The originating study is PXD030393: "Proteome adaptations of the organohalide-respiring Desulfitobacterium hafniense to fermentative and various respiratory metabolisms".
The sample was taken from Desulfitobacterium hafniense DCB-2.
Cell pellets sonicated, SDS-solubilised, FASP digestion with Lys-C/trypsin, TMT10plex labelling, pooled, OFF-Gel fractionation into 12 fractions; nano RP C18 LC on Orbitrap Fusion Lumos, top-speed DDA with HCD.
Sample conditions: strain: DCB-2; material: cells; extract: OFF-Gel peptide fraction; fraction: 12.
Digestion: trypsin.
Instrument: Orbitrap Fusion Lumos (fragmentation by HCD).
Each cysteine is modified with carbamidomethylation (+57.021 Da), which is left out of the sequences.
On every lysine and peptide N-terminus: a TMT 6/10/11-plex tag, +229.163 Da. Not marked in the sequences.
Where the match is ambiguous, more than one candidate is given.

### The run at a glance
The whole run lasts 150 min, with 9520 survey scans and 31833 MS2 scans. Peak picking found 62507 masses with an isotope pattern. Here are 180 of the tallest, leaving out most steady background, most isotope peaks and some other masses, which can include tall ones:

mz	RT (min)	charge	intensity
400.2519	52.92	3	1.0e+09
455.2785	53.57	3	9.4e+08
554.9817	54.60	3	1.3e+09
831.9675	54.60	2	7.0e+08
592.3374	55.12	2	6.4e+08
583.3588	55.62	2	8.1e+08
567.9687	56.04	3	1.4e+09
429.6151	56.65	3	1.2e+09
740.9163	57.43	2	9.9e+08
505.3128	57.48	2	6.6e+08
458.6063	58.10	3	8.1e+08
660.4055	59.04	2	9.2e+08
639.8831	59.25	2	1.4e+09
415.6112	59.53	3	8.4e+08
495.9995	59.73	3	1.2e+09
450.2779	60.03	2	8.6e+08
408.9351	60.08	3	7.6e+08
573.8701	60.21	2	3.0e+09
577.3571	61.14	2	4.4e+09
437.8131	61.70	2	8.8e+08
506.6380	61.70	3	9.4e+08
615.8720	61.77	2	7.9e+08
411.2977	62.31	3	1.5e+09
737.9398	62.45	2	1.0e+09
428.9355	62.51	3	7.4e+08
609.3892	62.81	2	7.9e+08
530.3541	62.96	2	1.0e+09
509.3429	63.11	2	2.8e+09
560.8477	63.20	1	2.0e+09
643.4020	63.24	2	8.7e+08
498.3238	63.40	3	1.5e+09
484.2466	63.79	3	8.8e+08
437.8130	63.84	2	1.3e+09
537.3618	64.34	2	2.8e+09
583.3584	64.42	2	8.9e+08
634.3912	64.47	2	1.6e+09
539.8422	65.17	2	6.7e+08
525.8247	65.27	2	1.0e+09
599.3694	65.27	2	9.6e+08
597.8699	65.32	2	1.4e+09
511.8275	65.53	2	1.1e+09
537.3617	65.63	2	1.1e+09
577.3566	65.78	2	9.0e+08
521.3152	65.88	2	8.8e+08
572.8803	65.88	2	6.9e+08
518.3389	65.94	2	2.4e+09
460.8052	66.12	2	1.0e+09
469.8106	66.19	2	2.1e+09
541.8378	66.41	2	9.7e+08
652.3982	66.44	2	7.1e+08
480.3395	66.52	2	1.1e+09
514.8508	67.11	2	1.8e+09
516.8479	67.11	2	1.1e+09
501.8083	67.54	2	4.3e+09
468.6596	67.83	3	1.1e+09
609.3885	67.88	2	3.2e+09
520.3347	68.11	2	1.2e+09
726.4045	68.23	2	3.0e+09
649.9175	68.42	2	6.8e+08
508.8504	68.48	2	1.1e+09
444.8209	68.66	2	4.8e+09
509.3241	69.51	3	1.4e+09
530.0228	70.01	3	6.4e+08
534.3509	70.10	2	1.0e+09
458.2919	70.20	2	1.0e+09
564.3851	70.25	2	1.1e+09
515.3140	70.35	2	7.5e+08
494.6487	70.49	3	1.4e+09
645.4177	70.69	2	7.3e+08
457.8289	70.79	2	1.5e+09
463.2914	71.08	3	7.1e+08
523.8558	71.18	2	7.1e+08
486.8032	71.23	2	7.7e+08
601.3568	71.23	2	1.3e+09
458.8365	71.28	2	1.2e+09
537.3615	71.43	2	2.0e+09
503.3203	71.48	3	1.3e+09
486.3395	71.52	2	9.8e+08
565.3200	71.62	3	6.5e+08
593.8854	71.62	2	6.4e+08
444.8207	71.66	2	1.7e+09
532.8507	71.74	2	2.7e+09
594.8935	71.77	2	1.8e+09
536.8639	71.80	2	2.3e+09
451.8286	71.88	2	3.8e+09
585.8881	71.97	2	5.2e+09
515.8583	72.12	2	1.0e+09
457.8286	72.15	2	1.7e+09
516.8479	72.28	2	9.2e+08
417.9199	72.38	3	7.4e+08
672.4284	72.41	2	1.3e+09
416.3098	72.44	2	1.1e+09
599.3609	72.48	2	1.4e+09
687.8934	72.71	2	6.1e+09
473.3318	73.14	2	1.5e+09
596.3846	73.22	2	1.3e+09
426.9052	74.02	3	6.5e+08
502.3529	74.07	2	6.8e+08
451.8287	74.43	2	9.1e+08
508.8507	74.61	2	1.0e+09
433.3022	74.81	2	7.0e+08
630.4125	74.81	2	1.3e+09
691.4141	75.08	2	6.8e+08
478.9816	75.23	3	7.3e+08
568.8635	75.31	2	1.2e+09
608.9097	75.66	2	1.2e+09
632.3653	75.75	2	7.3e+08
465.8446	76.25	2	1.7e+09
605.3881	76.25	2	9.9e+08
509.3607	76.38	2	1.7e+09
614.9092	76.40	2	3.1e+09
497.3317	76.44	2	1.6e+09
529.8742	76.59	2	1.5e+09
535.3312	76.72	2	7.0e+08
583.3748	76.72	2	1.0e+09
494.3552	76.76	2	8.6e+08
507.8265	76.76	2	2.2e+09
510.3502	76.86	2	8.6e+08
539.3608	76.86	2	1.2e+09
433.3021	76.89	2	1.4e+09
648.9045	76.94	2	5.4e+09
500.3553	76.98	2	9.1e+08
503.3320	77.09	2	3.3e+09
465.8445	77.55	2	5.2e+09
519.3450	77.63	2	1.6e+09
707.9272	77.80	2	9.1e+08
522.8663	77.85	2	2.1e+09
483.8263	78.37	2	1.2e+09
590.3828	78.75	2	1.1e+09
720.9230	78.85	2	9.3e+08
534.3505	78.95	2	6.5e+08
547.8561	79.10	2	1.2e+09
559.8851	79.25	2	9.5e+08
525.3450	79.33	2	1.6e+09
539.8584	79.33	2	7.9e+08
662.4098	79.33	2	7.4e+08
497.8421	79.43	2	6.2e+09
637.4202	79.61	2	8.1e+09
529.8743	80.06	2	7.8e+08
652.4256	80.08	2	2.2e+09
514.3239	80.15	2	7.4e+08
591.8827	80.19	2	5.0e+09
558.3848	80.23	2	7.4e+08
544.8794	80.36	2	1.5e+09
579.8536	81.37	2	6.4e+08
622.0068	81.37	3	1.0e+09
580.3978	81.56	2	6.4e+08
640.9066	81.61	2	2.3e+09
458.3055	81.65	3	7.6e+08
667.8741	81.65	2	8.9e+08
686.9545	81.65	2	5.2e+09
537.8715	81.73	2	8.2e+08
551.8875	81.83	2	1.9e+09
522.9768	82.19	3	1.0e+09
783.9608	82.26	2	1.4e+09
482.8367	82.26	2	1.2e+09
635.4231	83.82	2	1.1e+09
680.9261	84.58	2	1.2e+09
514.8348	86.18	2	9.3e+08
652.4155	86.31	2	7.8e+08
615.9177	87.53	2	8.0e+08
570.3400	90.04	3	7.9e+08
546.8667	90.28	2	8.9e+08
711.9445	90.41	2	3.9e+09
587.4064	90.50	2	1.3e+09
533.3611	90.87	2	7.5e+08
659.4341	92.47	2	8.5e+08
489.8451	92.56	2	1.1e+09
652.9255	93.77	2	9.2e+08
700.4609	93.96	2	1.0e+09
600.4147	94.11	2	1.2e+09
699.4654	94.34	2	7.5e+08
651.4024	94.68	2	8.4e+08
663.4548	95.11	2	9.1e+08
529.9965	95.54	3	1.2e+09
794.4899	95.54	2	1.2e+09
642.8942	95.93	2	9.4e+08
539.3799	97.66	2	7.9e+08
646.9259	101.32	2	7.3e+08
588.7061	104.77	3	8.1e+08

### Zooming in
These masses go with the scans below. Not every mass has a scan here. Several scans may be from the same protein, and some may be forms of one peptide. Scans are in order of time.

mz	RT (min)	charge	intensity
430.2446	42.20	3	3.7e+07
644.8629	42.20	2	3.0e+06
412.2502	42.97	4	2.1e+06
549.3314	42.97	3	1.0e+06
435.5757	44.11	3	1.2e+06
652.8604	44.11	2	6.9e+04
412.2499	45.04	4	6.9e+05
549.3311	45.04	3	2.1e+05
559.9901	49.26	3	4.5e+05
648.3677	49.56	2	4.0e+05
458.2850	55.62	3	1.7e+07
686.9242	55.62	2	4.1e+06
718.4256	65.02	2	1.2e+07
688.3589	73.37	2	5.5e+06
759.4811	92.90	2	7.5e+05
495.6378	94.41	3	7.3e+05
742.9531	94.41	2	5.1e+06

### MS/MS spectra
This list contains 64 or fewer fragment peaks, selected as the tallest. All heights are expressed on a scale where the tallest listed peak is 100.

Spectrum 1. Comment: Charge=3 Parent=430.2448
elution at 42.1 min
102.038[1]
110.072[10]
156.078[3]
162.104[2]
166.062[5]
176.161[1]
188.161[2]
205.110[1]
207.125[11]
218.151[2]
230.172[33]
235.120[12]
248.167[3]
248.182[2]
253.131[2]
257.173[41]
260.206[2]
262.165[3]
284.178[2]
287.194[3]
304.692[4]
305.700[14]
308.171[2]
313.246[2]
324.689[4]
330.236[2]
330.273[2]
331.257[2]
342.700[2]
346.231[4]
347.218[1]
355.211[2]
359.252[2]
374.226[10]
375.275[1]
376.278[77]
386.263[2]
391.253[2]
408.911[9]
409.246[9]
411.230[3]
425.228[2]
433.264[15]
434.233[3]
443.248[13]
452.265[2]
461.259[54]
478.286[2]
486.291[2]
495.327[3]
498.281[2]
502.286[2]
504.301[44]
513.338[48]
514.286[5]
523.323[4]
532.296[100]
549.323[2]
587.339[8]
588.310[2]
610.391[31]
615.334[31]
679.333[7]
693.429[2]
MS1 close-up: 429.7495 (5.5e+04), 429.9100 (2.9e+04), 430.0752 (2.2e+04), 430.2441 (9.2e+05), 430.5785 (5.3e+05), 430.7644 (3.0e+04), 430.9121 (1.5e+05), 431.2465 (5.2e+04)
Ion assignments: 376.278 is y(1) +K, 513.338 is y(2) +H, 257.173 is y(2)^2+, 610.391 is y(3) +P, 305.700 is y(3)^2+, 287.194 is b(1) +G, 374.226 is b(2) +S, 461.259 is b(3) +S, 532.296 is b(4) +A, 679.333 is b(5) +M(+15.99), 359.252 is y(1)-17, 495.327 is y(2)-18, 693.429 is y(4)-64, 443.248 is b(3)-18, 514.286 is b(4)-18, 615.334 is b(5)-64, 346.231 is a(2), 433.264 is a(3), 504.301 is a(4), 408.911 is p-64^3+, 207.125 is internal PH-28, 235.120 is internal PH, 110.072 is immonium H, 230.172 is whole tag, 409.246 is p-64^3+ iso1
Candidate: GSSAM(+15.99)PHK [99%]
Protein: Adenylosuccinate lyase (Dhaf_1473, B8FP00)

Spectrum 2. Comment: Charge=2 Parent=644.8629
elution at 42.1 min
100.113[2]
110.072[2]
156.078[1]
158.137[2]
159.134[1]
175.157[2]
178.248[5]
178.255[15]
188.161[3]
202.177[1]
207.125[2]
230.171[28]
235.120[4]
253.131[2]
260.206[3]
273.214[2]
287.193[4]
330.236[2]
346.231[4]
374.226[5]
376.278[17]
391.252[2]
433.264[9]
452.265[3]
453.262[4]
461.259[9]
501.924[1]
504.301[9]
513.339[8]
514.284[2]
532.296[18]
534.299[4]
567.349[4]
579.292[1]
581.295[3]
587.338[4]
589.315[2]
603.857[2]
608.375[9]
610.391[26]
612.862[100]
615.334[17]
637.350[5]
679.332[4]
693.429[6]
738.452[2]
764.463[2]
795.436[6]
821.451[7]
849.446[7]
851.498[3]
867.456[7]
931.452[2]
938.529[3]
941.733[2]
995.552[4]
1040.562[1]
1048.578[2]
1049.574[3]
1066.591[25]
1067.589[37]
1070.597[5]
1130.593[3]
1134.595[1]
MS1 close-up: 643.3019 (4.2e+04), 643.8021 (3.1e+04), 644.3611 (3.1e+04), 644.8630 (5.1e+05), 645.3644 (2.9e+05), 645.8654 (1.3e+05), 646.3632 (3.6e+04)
The same neutral mass as scan 1, in a different charge state and at about the same time. Shared peaks include that scan's b(1), b(2), b(3), b(4), b(5), y(1), y(2) and y(3).
Ion assignments: 376.278 is y(1) +K, 513.339 is y(2) +H, 610.391 is y(3) +P, 287.193 is b(1) +G, 374.226 is b(2) +S, 461.259 is b(3) +S, 532.296 is b(4) +A, 679.332 is b(5) +M(+15.99), 693.429 is y(4)-64, 764.463 is y(5)-64, 851.498 is y(6)-64, 938.529 is y(7)-64, 514.284 is b(4)-18, 615.334 is b(5)-64, 849.446 is b(7)-64, 346.231 is a(2), 433.264 is a(3), 504.301 is a(4), 612.862 is p-64^2+, 110.072 is immonium H, 230.171 is whole tag
Candidate: GSSAM(+15.99)PHK [99%]
Protein: Adenylosuccinate lyase (Dhaf_1473, B8FP00)

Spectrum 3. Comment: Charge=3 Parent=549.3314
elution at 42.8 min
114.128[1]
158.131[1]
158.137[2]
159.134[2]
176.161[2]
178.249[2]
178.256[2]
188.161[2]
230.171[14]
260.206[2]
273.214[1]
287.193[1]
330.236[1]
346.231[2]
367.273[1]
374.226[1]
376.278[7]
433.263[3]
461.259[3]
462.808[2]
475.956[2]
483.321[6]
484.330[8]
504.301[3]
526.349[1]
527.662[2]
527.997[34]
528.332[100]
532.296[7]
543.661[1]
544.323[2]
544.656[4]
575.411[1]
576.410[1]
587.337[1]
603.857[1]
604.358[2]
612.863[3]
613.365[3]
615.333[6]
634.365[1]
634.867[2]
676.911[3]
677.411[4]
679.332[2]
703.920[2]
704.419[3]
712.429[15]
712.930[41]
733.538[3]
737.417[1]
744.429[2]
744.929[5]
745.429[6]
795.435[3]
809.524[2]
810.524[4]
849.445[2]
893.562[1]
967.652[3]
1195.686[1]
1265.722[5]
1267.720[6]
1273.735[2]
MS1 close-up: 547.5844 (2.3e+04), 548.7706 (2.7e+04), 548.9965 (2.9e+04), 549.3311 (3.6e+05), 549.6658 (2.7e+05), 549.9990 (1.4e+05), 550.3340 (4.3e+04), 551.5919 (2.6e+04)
Relative to scan 1, this peptide measures about 357.26 Da heavier. Shared peaks include that scan's b(1), b(2), b(3), b(4), b(5) and y(1). Shifted by that mass, divided by the ion's charge: scan 1's y(3) to 967.652 (y(4) here), y(3)^2+ to 484.330 (y(4)^2+ here).
Ion assignments: 376.278 is y(1) +K, 733.538 is y(2) +K, 367.273 is y(2)^2+, 967.652 is y(4) +PH, 484.330 is y(4)^2+, 287.193 is b(1) +G, 374.226 is b(2) +S, 461.259 is b(3) +S, 532.296 is b(4) +A, 679.332 is b(5) +M(+15.99), 615.333 is b(5)-64, 849.445 is b(7)-64, 346.231 is a(2), 433.263 is a(3), 504.301 is a(4), 527.997 is p-64^3+, 230.171 is whole tag
Candidate: GSSAM(+15.99)PHKK [90%]
Protein: Adenylosuccinate lyase (Dhaf_1473, B8FP00)

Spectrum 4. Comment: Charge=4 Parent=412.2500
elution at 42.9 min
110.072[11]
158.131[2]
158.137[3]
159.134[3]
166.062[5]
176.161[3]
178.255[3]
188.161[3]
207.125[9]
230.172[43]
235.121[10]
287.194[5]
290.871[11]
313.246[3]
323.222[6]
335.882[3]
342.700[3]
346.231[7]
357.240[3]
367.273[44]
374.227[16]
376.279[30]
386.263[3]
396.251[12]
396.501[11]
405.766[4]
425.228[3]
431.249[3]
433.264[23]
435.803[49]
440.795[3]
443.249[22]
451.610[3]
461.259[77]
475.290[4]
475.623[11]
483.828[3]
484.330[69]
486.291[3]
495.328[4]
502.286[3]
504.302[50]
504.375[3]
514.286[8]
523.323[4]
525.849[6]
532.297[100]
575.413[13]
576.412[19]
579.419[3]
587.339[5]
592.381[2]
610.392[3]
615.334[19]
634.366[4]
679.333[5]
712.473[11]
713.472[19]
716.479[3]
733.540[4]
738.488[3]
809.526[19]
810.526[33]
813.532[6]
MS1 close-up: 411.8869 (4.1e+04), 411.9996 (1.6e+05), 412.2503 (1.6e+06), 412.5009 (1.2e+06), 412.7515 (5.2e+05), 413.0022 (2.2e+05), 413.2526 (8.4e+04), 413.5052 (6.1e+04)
The same neutral mass as scan 3, in a different charge state and at about the same time. The peaks in common include that scan's b(2), b(3), b(4), b(5), y(1), y(2), y(2)^2+ and y(4)^2+.
Ion assignments: 376.279 is y(1) +K, 733.540 is y(2) +K, 367.273 is y(2)^2+, 435.803 is y(3)^2+ +H, 290.871 is y(3)^3+, 484.330 is y(4)^2+ +P, 323.222 is y(4)^3+, 287.194 is b(1) +G, 374.227 is b(2) +S, 461.259 is b(3) +S, 532.297 is b(4) +A, 679.333 is b(5) +M(+15.99), 443.249 is b(3)-18, 514.286 is b(4)-18, 615.334 is b(5)-64, 346.231 is a(2), 433.264 is a(3), 504.302 is a(4), 396.251 is p-64^4+, 207.125 is internal PH-28, 235.121 is internal PH, 495.328 is internal HK, 592.381 is internal PHK, 110.072 is immonium H, 230.172 is whole tag, 396.501 is p-64^4+ iso1
Candidate: GSSAM(+15.99)PHKK [99%]
Protein: Adenylosuccinate lyase (Dhaf_1473, B8FP00)

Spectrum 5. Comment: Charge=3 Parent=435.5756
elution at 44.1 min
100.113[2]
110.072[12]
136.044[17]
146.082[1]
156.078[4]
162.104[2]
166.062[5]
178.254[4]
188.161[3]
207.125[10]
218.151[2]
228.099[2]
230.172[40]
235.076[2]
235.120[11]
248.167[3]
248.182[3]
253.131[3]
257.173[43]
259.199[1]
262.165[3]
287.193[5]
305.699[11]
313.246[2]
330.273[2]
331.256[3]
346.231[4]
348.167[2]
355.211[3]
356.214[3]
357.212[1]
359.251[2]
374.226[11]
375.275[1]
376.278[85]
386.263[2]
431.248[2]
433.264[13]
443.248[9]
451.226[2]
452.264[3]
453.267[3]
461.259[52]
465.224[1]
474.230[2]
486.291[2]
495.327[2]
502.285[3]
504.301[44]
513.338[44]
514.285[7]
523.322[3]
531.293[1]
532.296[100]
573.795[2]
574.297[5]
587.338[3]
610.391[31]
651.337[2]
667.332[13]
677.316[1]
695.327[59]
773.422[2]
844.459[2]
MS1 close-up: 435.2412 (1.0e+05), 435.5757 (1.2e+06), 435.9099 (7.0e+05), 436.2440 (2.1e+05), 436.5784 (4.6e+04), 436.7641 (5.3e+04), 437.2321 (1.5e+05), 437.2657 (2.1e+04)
Relative to scan 1, the neutral mass is about 15.99 Da heavier. The peaks in common include that scan's b(2), b(3), b(4), y(1), y(2), y(2)^2+, y(3) and y(3)^2+. Moved by the same mass: scan 1's b(5) to 695.327.
Ion assignments: 376.278 is y(1) +K, 513.338 is y(2) +H, 257.173 is y(2)^2+, 610.391 is y(3) +P, 305.699 is y(3)^2+, 773.422 is y(4) +M(+31.99), 844.459 is y(5) +A, 287.193 is b(1) +G, 374.226 is b(2) +S, 461.259 is b(3) +S, 532.296 is b(4) +A, 695.327 is b(5) +M(+31.99), 465.224 is b(7)^2+ +PH, 359.251 is y(1)-17, 495.327 is y(2)-18, 356.214 is b(2)-18, 443.248 is b(3)-18, 514.285 is b(4)-18, 677.316 is b(5)-18, 259.199 is a(1), 346.231 is a(2), 433.264 is a(3), 504.301 is a(4), 667.332 is a(5), 207.125 is internal PH-28, 235.076 is internal AM(+31.99), 235.120 is internal PH, 110.072 is immonium H, 230.172 is whole tag
Candidate: GSSAM(+31.99)PHK [90%]
Protein: Adenylosuccinate lyase (Dhaf_1473, B8FP00)

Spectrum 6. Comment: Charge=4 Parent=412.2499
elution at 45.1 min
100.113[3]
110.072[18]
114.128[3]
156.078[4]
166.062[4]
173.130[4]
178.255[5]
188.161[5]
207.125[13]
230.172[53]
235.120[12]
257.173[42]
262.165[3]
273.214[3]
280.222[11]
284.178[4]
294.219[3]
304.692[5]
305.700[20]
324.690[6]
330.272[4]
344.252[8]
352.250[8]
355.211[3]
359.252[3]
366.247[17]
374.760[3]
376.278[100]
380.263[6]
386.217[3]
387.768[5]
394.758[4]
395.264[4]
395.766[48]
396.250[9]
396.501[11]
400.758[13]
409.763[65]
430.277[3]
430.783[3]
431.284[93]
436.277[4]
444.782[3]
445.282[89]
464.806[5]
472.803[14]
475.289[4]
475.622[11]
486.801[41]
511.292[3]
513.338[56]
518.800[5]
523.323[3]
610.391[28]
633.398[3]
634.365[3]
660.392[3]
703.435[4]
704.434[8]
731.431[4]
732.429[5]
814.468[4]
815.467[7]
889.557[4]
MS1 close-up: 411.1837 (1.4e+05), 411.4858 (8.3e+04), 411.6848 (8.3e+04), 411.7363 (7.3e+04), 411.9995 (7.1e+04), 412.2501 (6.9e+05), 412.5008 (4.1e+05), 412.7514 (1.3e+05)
Against scan 1, the neutral mass is about 357.26 Da heavier. The peaks in common include scan 1's y(1), y(2), y(2)^2+, y(3) and y(3)^2+. Moved by the same mass: scan 1's b(4) to 889.557 (b(5) here).
Ion assignments: 376.278 is y(1) +K, 513.338 is y(2) +H, 257.173 is y(2)^2+, 610.391 is y(3) +P, 305.700 is y(3)^2+, 294.219 is b(1)^2+ +K, 366.247 is b(3)^2+ +GS, 409.763 is b(4)^2+ +S, 889.557 is b(5) +A, 445.282 is b(5)^2+, 518.800 is b(6)^2+ +M(+15.99), 359.252 is y(1)-17, 400.758 is b(4)-18^2+, 436.277 is b(5)-18^2+, 396.250 is p-64^4+, 207.125 is internal PH-28, 235.120 is internal PH, 110.072 is immonium H, 230.172 is whole tag, 396.501 is p-64^4+ iso1
Candidate: KGSSAM(+15.99)PHK [99%]
Protein: Adenylosuccinate lyase (Dhaf_1473, B8FP00)

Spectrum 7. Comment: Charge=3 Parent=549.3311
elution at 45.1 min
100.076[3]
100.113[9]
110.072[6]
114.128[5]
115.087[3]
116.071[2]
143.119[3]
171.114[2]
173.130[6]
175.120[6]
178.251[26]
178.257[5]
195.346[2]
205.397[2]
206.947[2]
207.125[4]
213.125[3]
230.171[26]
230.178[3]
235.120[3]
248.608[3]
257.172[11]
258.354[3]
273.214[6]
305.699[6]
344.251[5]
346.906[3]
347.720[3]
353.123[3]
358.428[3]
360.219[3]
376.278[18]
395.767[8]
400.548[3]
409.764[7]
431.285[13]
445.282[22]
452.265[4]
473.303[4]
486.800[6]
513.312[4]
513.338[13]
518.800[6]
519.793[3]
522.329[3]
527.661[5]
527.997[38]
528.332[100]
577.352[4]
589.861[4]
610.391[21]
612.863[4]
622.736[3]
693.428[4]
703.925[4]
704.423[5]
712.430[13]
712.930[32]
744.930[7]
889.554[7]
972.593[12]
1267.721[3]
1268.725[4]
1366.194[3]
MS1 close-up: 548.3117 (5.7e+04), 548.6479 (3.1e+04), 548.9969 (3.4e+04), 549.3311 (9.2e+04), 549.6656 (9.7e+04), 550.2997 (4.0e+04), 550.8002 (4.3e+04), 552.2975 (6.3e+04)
The same neutral mass as scan 6, at another charge and at about the same time. The peaks in common include that scan's b(5), b(5)^2+, b(6)^2+, y(1), y(2), y(2)^2+, y(3) and y(3)^2+.
Ion assignments: 376.278 is y(1) +K, 513.338 is y(2) +H, 257.172 is y(2)^2+, 610.391 is y(3) +P, 305.699 is y(3)^2+, 409.764 is b(4)^2+, 889.554 is b(5) +A, 445.282 is b(5)^2+, 518.800 is b(6)^2+ +M(+15.99), 693.428 is y(4)-64, 972.593 is b(6)-64, 527.997 is p-64^3+, 110.072 is immonium H, 230.171 is whole tag
Candidate: KGSSAM(+15.99)PHK [98%]
Protein: Adenylosuccinate lyase (Dhaf_1473, B8FP00)

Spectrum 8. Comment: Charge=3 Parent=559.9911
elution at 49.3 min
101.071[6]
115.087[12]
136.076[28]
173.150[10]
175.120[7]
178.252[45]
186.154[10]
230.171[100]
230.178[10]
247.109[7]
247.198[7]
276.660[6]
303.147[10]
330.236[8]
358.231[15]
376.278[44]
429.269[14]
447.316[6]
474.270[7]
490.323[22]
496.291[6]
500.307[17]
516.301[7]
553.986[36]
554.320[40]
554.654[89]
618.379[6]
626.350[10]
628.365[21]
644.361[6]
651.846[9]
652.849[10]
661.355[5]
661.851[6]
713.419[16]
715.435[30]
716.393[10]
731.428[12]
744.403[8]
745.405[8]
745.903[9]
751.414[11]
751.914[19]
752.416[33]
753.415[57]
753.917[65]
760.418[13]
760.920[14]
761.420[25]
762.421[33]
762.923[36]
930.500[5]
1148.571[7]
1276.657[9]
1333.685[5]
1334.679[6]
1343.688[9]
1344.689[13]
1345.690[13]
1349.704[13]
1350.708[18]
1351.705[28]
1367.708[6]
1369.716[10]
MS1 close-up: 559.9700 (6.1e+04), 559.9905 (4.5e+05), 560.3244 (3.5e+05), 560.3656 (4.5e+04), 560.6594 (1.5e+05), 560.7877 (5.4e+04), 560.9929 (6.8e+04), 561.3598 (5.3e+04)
Ion assignments: 376.278 is y(1) +K, 490.323 is y(2) +N, 618.379 is y(3) +Q, 731.428 is y(4) +P(+15.99), 358.231 is b(1) +Q, 429.269 is b(2) +A, 500.307 is b(3) +A, 628.365 is b(4) +Q, 474.270 is b(6)^2+ +YR, 651.846 is b(9)^2+ +P(+15.99)QN, 713.419 is y(4)-18, 930.500 is b(6)-17, 330.236 is a(1), 553.986 is p-18^3+, 101.071 is immonium Q, 136.076 is immonium Y, 230.171 is whole tag, 554.320 is p-18^3+ iso1
Candidate: QAAQYRP(+15.99)QNK [90%]
Protein: Nitrate reductase gamma subunit (Dhaf_0248, B8G0P7)

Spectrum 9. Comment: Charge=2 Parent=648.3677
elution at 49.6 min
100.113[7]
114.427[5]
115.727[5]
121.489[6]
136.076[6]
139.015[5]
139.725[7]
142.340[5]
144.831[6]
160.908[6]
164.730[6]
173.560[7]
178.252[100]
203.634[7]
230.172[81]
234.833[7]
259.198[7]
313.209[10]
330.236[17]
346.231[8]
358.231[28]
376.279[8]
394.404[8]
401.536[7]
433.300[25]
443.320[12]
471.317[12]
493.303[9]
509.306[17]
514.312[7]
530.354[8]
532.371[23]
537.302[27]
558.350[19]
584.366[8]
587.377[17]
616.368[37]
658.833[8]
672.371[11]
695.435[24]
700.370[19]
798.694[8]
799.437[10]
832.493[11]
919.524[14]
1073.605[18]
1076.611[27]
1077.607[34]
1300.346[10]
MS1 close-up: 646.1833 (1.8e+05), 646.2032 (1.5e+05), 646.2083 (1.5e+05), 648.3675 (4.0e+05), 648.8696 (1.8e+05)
Ion assignments: 376.279 is y(1) +K, 433.300 is y(2) +G, 532.371 is y(3) +V, 695.435 is y(4) +Y, 832.493 is y(5) +H, 919.524 is y(6) +S, 537.302 is b(3)-64, 700.370 is b(4)-64, 799.437 is b(5)-64, 616.368 is p-64^2+, 136.076 is immonium Y, 230.172 is whole tag
Candidate: M(+15.99)SHYVGK [90%]
Protein: Nitrate reductase gamma subunit (Dhaf_0248, B8G0P7)

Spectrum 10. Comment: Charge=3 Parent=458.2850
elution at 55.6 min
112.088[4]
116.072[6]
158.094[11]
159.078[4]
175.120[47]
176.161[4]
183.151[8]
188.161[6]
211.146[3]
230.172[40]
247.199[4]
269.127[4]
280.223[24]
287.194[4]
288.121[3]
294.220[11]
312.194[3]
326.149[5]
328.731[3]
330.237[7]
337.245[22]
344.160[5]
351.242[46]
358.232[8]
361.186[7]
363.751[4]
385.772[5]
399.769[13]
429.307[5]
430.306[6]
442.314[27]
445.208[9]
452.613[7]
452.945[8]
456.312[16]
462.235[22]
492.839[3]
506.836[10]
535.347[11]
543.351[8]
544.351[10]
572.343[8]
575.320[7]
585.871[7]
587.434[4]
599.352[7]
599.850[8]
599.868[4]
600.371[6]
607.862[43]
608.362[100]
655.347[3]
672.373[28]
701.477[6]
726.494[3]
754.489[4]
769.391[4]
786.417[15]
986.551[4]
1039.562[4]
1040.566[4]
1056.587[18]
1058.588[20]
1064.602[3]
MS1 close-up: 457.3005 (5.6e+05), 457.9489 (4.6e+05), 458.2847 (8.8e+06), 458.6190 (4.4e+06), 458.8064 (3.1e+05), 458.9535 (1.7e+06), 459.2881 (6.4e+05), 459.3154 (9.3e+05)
Ion assignments: 175.120 is y(1) +R, 361.186 is y(3) +GE, 462.235 is y(4) +T, 575.320 is y(5) +I, 672.373 is y(6) +P, 786.417 is y(7) +N, 587.434 is b(1) +K, 294.220 is b(1)^2+, 701.477 is b(2) +N, 351.242 is b(2)^2+, 399.769 is b(3)^2+ +P, 456.312 is b(4)^2+ +I, 506.836 is b(5)^2+ +T, 535.347 is b(6)^2+ +G, 599.868 is b(7)^2+ +E, 158.094 is y(1)-17, 344.160 is y(3)-17, 445.208 is y(4)-17, 655.347 is y(6)-17, 769.391 is y(7)-17, 452.613 is p-17^3+, 288.121 is internal TGE, 312.194 is internal PIT, 112.088 is immonium R-17, 230.172 is whole tag, 452.945 is p-17^3+ iso1
Candidate: KNPITGER [99%]
Protein: Adenylosuccinate lyase (Dhaf_1473, B8FP00)

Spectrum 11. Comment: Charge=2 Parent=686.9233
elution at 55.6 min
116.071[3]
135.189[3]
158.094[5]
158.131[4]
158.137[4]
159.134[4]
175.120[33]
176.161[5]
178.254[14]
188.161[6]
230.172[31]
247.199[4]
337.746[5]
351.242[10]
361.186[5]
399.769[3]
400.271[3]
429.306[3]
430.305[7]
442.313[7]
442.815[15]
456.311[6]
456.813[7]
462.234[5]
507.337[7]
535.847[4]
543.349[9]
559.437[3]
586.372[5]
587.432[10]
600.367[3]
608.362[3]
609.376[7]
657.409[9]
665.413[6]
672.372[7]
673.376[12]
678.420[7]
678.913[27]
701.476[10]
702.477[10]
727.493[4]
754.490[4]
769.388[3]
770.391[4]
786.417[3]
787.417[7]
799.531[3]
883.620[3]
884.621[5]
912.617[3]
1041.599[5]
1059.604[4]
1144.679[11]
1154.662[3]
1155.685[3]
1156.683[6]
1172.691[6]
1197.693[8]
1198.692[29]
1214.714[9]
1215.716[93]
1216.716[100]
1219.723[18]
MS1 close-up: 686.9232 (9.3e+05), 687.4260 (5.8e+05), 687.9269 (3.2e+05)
The same neutral mass as scan 10, in a different charge state and at about the same time. Shared peaks include scan 10's b(1), b(2), b(4)^2+, y(1), y(3), y(4), y(6) and y(7).
Ion assignments: 175.120 is y(1) +R, 361.186 is y(3) +GE, 462.234 is y(4) +T, 672.372 is y(6) +PI, 786.417 is y(7) +N, 587.432 is b(1) +K, 701.476 is b(2) +N, 456.311 is b(4)^2+ +PI, 158.094 is y(1)-17, 769.388 is y(7)-17, 559.437 is a(1), 230.172 is whole tag
Candidate: KNPITGER [90%]
Protein: Adenylosuccinate lyase (Dhaf_1473, B8FP00)

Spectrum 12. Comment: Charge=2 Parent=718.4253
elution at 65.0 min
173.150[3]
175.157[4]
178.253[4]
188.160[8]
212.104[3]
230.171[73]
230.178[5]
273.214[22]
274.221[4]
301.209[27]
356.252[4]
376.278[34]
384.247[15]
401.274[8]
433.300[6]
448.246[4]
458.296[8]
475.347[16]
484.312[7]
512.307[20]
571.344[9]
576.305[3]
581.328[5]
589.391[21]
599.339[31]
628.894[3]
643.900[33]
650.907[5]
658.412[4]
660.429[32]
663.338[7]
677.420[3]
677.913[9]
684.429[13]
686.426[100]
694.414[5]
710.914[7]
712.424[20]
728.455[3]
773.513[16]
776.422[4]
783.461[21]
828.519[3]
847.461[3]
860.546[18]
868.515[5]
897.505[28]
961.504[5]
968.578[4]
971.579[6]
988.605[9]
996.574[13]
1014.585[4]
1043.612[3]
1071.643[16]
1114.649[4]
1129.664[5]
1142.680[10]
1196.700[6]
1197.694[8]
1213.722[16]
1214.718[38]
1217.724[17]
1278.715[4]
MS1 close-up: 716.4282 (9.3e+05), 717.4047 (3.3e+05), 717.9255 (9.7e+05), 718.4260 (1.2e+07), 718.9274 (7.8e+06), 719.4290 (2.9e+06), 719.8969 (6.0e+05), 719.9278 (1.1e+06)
Ion assignments: 376.278 is y(1) +K, 475.347 is y(2) +V, 589.391 is y(3) +N, 660.429 is y(4) +A, 773.513 is y(5) +I, 860.546 is y(6) +S, 988.605 is y(7) +Q, 301.209 is b(1) +A, 448.246 is b(2) +M(+15.99), 576.305 is b(3) +Q, 663.338 is b(4) +S, 776.422 is b(5) +I, 847.461 is b(6) +A, 961.504 is b(7) +N, 971.579 is y(7)-17, 1071.643 is y(8)-64, 384.247 is b(2)-64, 512.307 is b(3)-64, 599.339 is b(4)-64, 712.424 is b(5)-64, 783.461 is b(6)-64, 897.505 is b(7)-64, 996.574 is b(8)-64, 273.214 is a(1), 686.426 is p-64^2+, 230.171 is whole tag
Candidate: AM(+15.99)QSIANVK [99%]
Protein: Probable glycine betaine transporter (DSY3154, Q24SP9)

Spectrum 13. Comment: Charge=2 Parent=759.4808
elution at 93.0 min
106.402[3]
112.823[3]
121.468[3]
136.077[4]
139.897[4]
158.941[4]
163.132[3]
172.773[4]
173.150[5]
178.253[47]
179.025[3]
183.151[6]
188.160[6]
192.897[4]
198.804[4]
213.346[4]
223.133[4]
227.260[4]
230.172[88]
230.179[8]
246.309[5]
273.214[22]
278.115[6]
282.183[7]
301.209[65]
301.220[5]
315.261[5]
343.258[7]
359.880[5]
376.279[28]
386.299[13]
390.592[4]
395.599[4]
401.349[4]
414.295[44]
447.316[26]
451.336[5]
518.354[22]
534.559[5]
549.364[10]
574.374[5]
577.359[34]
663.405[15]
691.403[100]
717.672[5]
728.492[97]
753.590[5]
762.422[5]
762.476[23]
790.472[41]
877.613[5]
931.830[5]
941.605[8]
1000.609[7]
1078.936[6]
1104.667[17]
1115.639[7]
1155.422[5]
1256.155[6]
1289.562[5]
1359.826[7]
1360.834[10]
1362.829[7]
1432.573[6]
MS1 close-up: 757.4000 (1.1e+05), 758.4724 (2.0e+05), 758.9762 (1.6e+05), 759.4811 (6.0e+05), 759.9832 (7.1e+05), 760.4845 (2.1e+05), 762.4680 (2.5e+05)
Ion assignments: 376.279 is y(1) +K, 447.316 is y(2) +A, 518.354 is y(3) +A, 728.492 is y(5) +PL, 941.605 is y(7) +NV, 1104.667 is y(8) +Y, 301.209 is b(1) +A, 414.295 is b(2) +L, 577.359 is b(3) +Y, 691.403 is b(4) +N, 790.472 is b(5) +V, 1000.609 is b(7) +PL, 273.214 is a(1), 386.299 is a(2), 549.364 is a(3), 663.405 is a(4), 762.476 is a(5), 278.115 is internal YN, 282.183 is internal PLA, 136.077 is immonium Y, 230.172 is whole tag
Candidate: ALYNVPLAAK [99%]
Protein: Uncharacterized protein (Dhaf_2077, B8FRX6)

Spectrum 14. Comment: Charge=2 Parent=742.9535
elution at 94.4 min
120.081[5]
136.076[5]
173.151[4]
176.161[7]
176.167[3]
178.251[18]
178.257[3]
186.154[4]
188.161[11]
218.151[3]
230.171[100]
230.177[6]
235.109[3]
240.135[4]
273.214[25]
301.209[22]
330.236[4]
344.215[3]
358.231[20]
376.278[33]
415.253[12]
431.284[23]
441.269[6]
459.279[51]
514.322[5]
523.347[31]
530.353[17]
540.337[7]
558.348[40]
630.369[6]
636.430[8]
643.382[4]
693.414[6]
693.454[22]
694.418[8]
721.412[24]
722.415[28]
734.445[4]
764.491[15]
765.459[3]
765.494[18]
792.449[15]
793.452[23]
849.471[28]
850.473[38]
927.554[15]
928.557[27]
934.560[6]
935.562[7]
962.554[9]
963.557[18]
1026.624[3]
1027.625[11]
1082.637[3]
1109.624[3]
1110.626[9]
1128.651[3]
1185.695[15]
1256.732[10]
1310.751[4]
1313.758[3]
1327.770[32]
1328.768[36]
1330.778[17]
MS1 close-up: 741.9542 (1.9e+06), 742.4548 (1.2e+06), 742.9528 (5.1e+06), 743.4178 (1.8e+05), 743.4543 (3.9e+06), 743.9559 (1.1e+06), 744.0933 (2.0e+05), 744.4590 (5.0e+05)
Ion assignments: 376.278 is y(1) +K, 523.347 is y(2) +F, 636.430 is y(3) +I, 693.454 is y(4) +G, 764.491 is y(5) +A, 927.554 is y(6) +Y, 1026.624 is y(7) +V, 301.209 is b(1) +A, 358.231 is b(2) +G, 459.279 is b(3) +T, 558.348 is b(4) +V, 721.412 is b(5) +Y, 792.449 is b(6) +A, 849.471 is b(7) +G, 962.554 is b(8) +I, 1109.624 is b(9) +F, 441.269 is b(3)-18, 540.337 is b(4)-18, 273.214 is a(1), 330.236 is a(2), 431.284 is a(3), 530.353 is a(4), 693.414 is a(5), 934.560 is a(8), 734.445 is p-17^2+, 235.109 is internal YA, 120.081 is immonium F, 136.076 is immonium Y, 230.171 is whole tag, 935.562 is a(8) iso1
Candidate: AGTVYAGIFK [99%]
Protein: Bifunctional ligase/repressor BirA (birA, B8FZE4)

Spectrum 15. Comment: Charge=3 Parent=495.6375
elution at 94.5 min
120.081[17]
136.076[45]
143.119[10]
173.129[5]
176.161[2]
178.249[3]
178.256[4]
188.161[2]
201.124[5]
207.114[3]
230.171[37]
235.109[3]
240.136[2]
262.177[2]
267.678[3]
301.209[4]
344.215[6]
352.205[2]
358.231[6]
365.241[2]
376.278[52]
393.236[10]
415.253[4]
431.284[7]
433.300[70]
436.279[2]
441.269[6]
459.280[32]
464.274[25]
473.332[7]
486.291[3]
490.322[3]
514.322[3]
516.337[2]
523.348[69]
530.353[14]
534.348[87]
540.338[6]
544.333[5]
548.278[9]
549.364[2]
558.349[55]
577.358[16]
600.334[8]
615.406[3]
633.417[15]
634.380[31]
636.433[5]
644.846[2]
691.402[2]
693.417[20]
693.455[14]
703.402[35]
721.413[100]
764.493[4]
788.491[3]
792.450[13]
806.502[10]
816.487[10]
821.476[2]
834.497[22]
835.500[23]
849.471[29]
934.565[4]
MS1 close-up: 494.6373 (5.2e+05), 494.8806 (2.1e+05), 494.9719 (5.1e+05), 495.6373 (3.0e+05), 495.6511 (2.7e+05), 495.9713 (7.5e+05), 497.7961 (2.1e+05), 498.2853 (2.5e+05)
Same neutral mass as scan 14, at another charge and at about the same time. Recurring here: scan 14's b(5), b(6), b(7), y(1), y(2), y(3), y(4) and y(5).
Ion assignments: 376.278 is y(1) +K, 523.348 is y(2) +F, 262.177 is y(2)^2+, 636.433 is y(3) +I, 693.455 is y(4) +G, 764.493 is y(5) +A, 301.209 is b(1) +A, 358.231 is b(2) +G, 459.280 is b(3) +T, 558.349 is b(4) +V, 721.413 is b(5) +Y, 792.450 is b(6) +A, 849.471 is b(7) +G, 441.269 is b(3)-18, 540.338 is b(4)-18, 703.402 is b(5)-18, 431.284 is a(3), 530.353 is a(4), 693.417 is a(5), 821.476 is a(7), 173.129 is internal TV-28, 201.124 is internal TV, 207.114 is internal YA-28, 235.109 is internal YA, 120.081 is immonium F, 136.076 is immonium Y, 230.171 is whole tag
Candidate: AGTVYAGIFK [99%]
Protein: Bifunctional ligase/repressor BirA (birA, B8FZE4)

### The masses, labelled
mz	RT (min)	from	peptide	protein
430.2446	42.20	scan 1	GSSAM(+15.99)PHK	Adenylosuccinate lyase (B8FP00)
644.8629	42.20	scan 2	GSSAM(+15.99)PHK	Adenylosuccinate lyase (B8FP00)
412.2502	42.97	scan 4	GSSAM(+15.99)PHKK	Adenylosuccinate lyase (B8FP00)
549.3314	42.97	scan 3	GSSAM(+15.99)PHKK	Adenylosuccinate lyase (B8FP00)
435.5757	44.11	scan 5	GSSAM(+31.99)PHK	Adenylosuccinate lyase (B8FP00)
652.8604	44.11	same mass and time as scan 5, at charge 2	GSSAM(+31.99)PHK	Adenylosuccinate lyase (B8FP00)
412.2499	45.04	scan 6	KGSSAM(+15.99)PHK	Adenylosuccinate lyase (B8FP00)
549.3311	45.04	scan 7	KGSSAM(+15.99)PHK	Adenylosuccinate lyase (B8FP00)
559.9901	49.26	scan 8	QAAQYRP(+15.99)QNK	Nitrate reductase gamma subunit (B8G0P7)
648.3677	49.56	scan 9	M(+15.99)SHYVGK	Nitrate reductase gamma subunit (B8G0P7)
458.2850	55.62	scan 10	KNPITGER	Adenylosuccinate lyase (B8FP00)
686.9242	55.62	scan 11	KNPITGER	Adenylosuccinate lyase (B8FP00)
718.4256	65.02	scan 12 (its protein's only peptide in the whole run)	AM(+15.99)QSIANVK	DSY3154 (rests on one peptide)
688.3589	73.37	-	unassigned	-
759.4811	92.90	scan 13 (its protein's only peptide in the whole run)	ALYNVPLAAK	Uncharacterized protein (B8FRX6) (rests on one peptide)
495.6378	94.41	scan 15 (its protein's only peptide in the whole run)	AGTVYAGIFK	birA (rests on one peptide)
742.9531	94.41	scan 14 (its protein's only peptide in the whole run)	AGTVYAGIFK	birA (rests on one peptide)

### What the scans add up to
- Scans 1, 2, 3, 4, 5, 6, 7, 10 and 11: 4 peptides of Adenylosuccinate lyase (Dhaf_1473, B8FP00). These scans cover residues 260-276 of its 431 residues.
- Scans 8 and 9: 2 peptides of Nitrate reductase gamma subunit (Dhaf_0248, B8G0P7). These scans cover residues 240-246 and 272-281 of its 299 residues.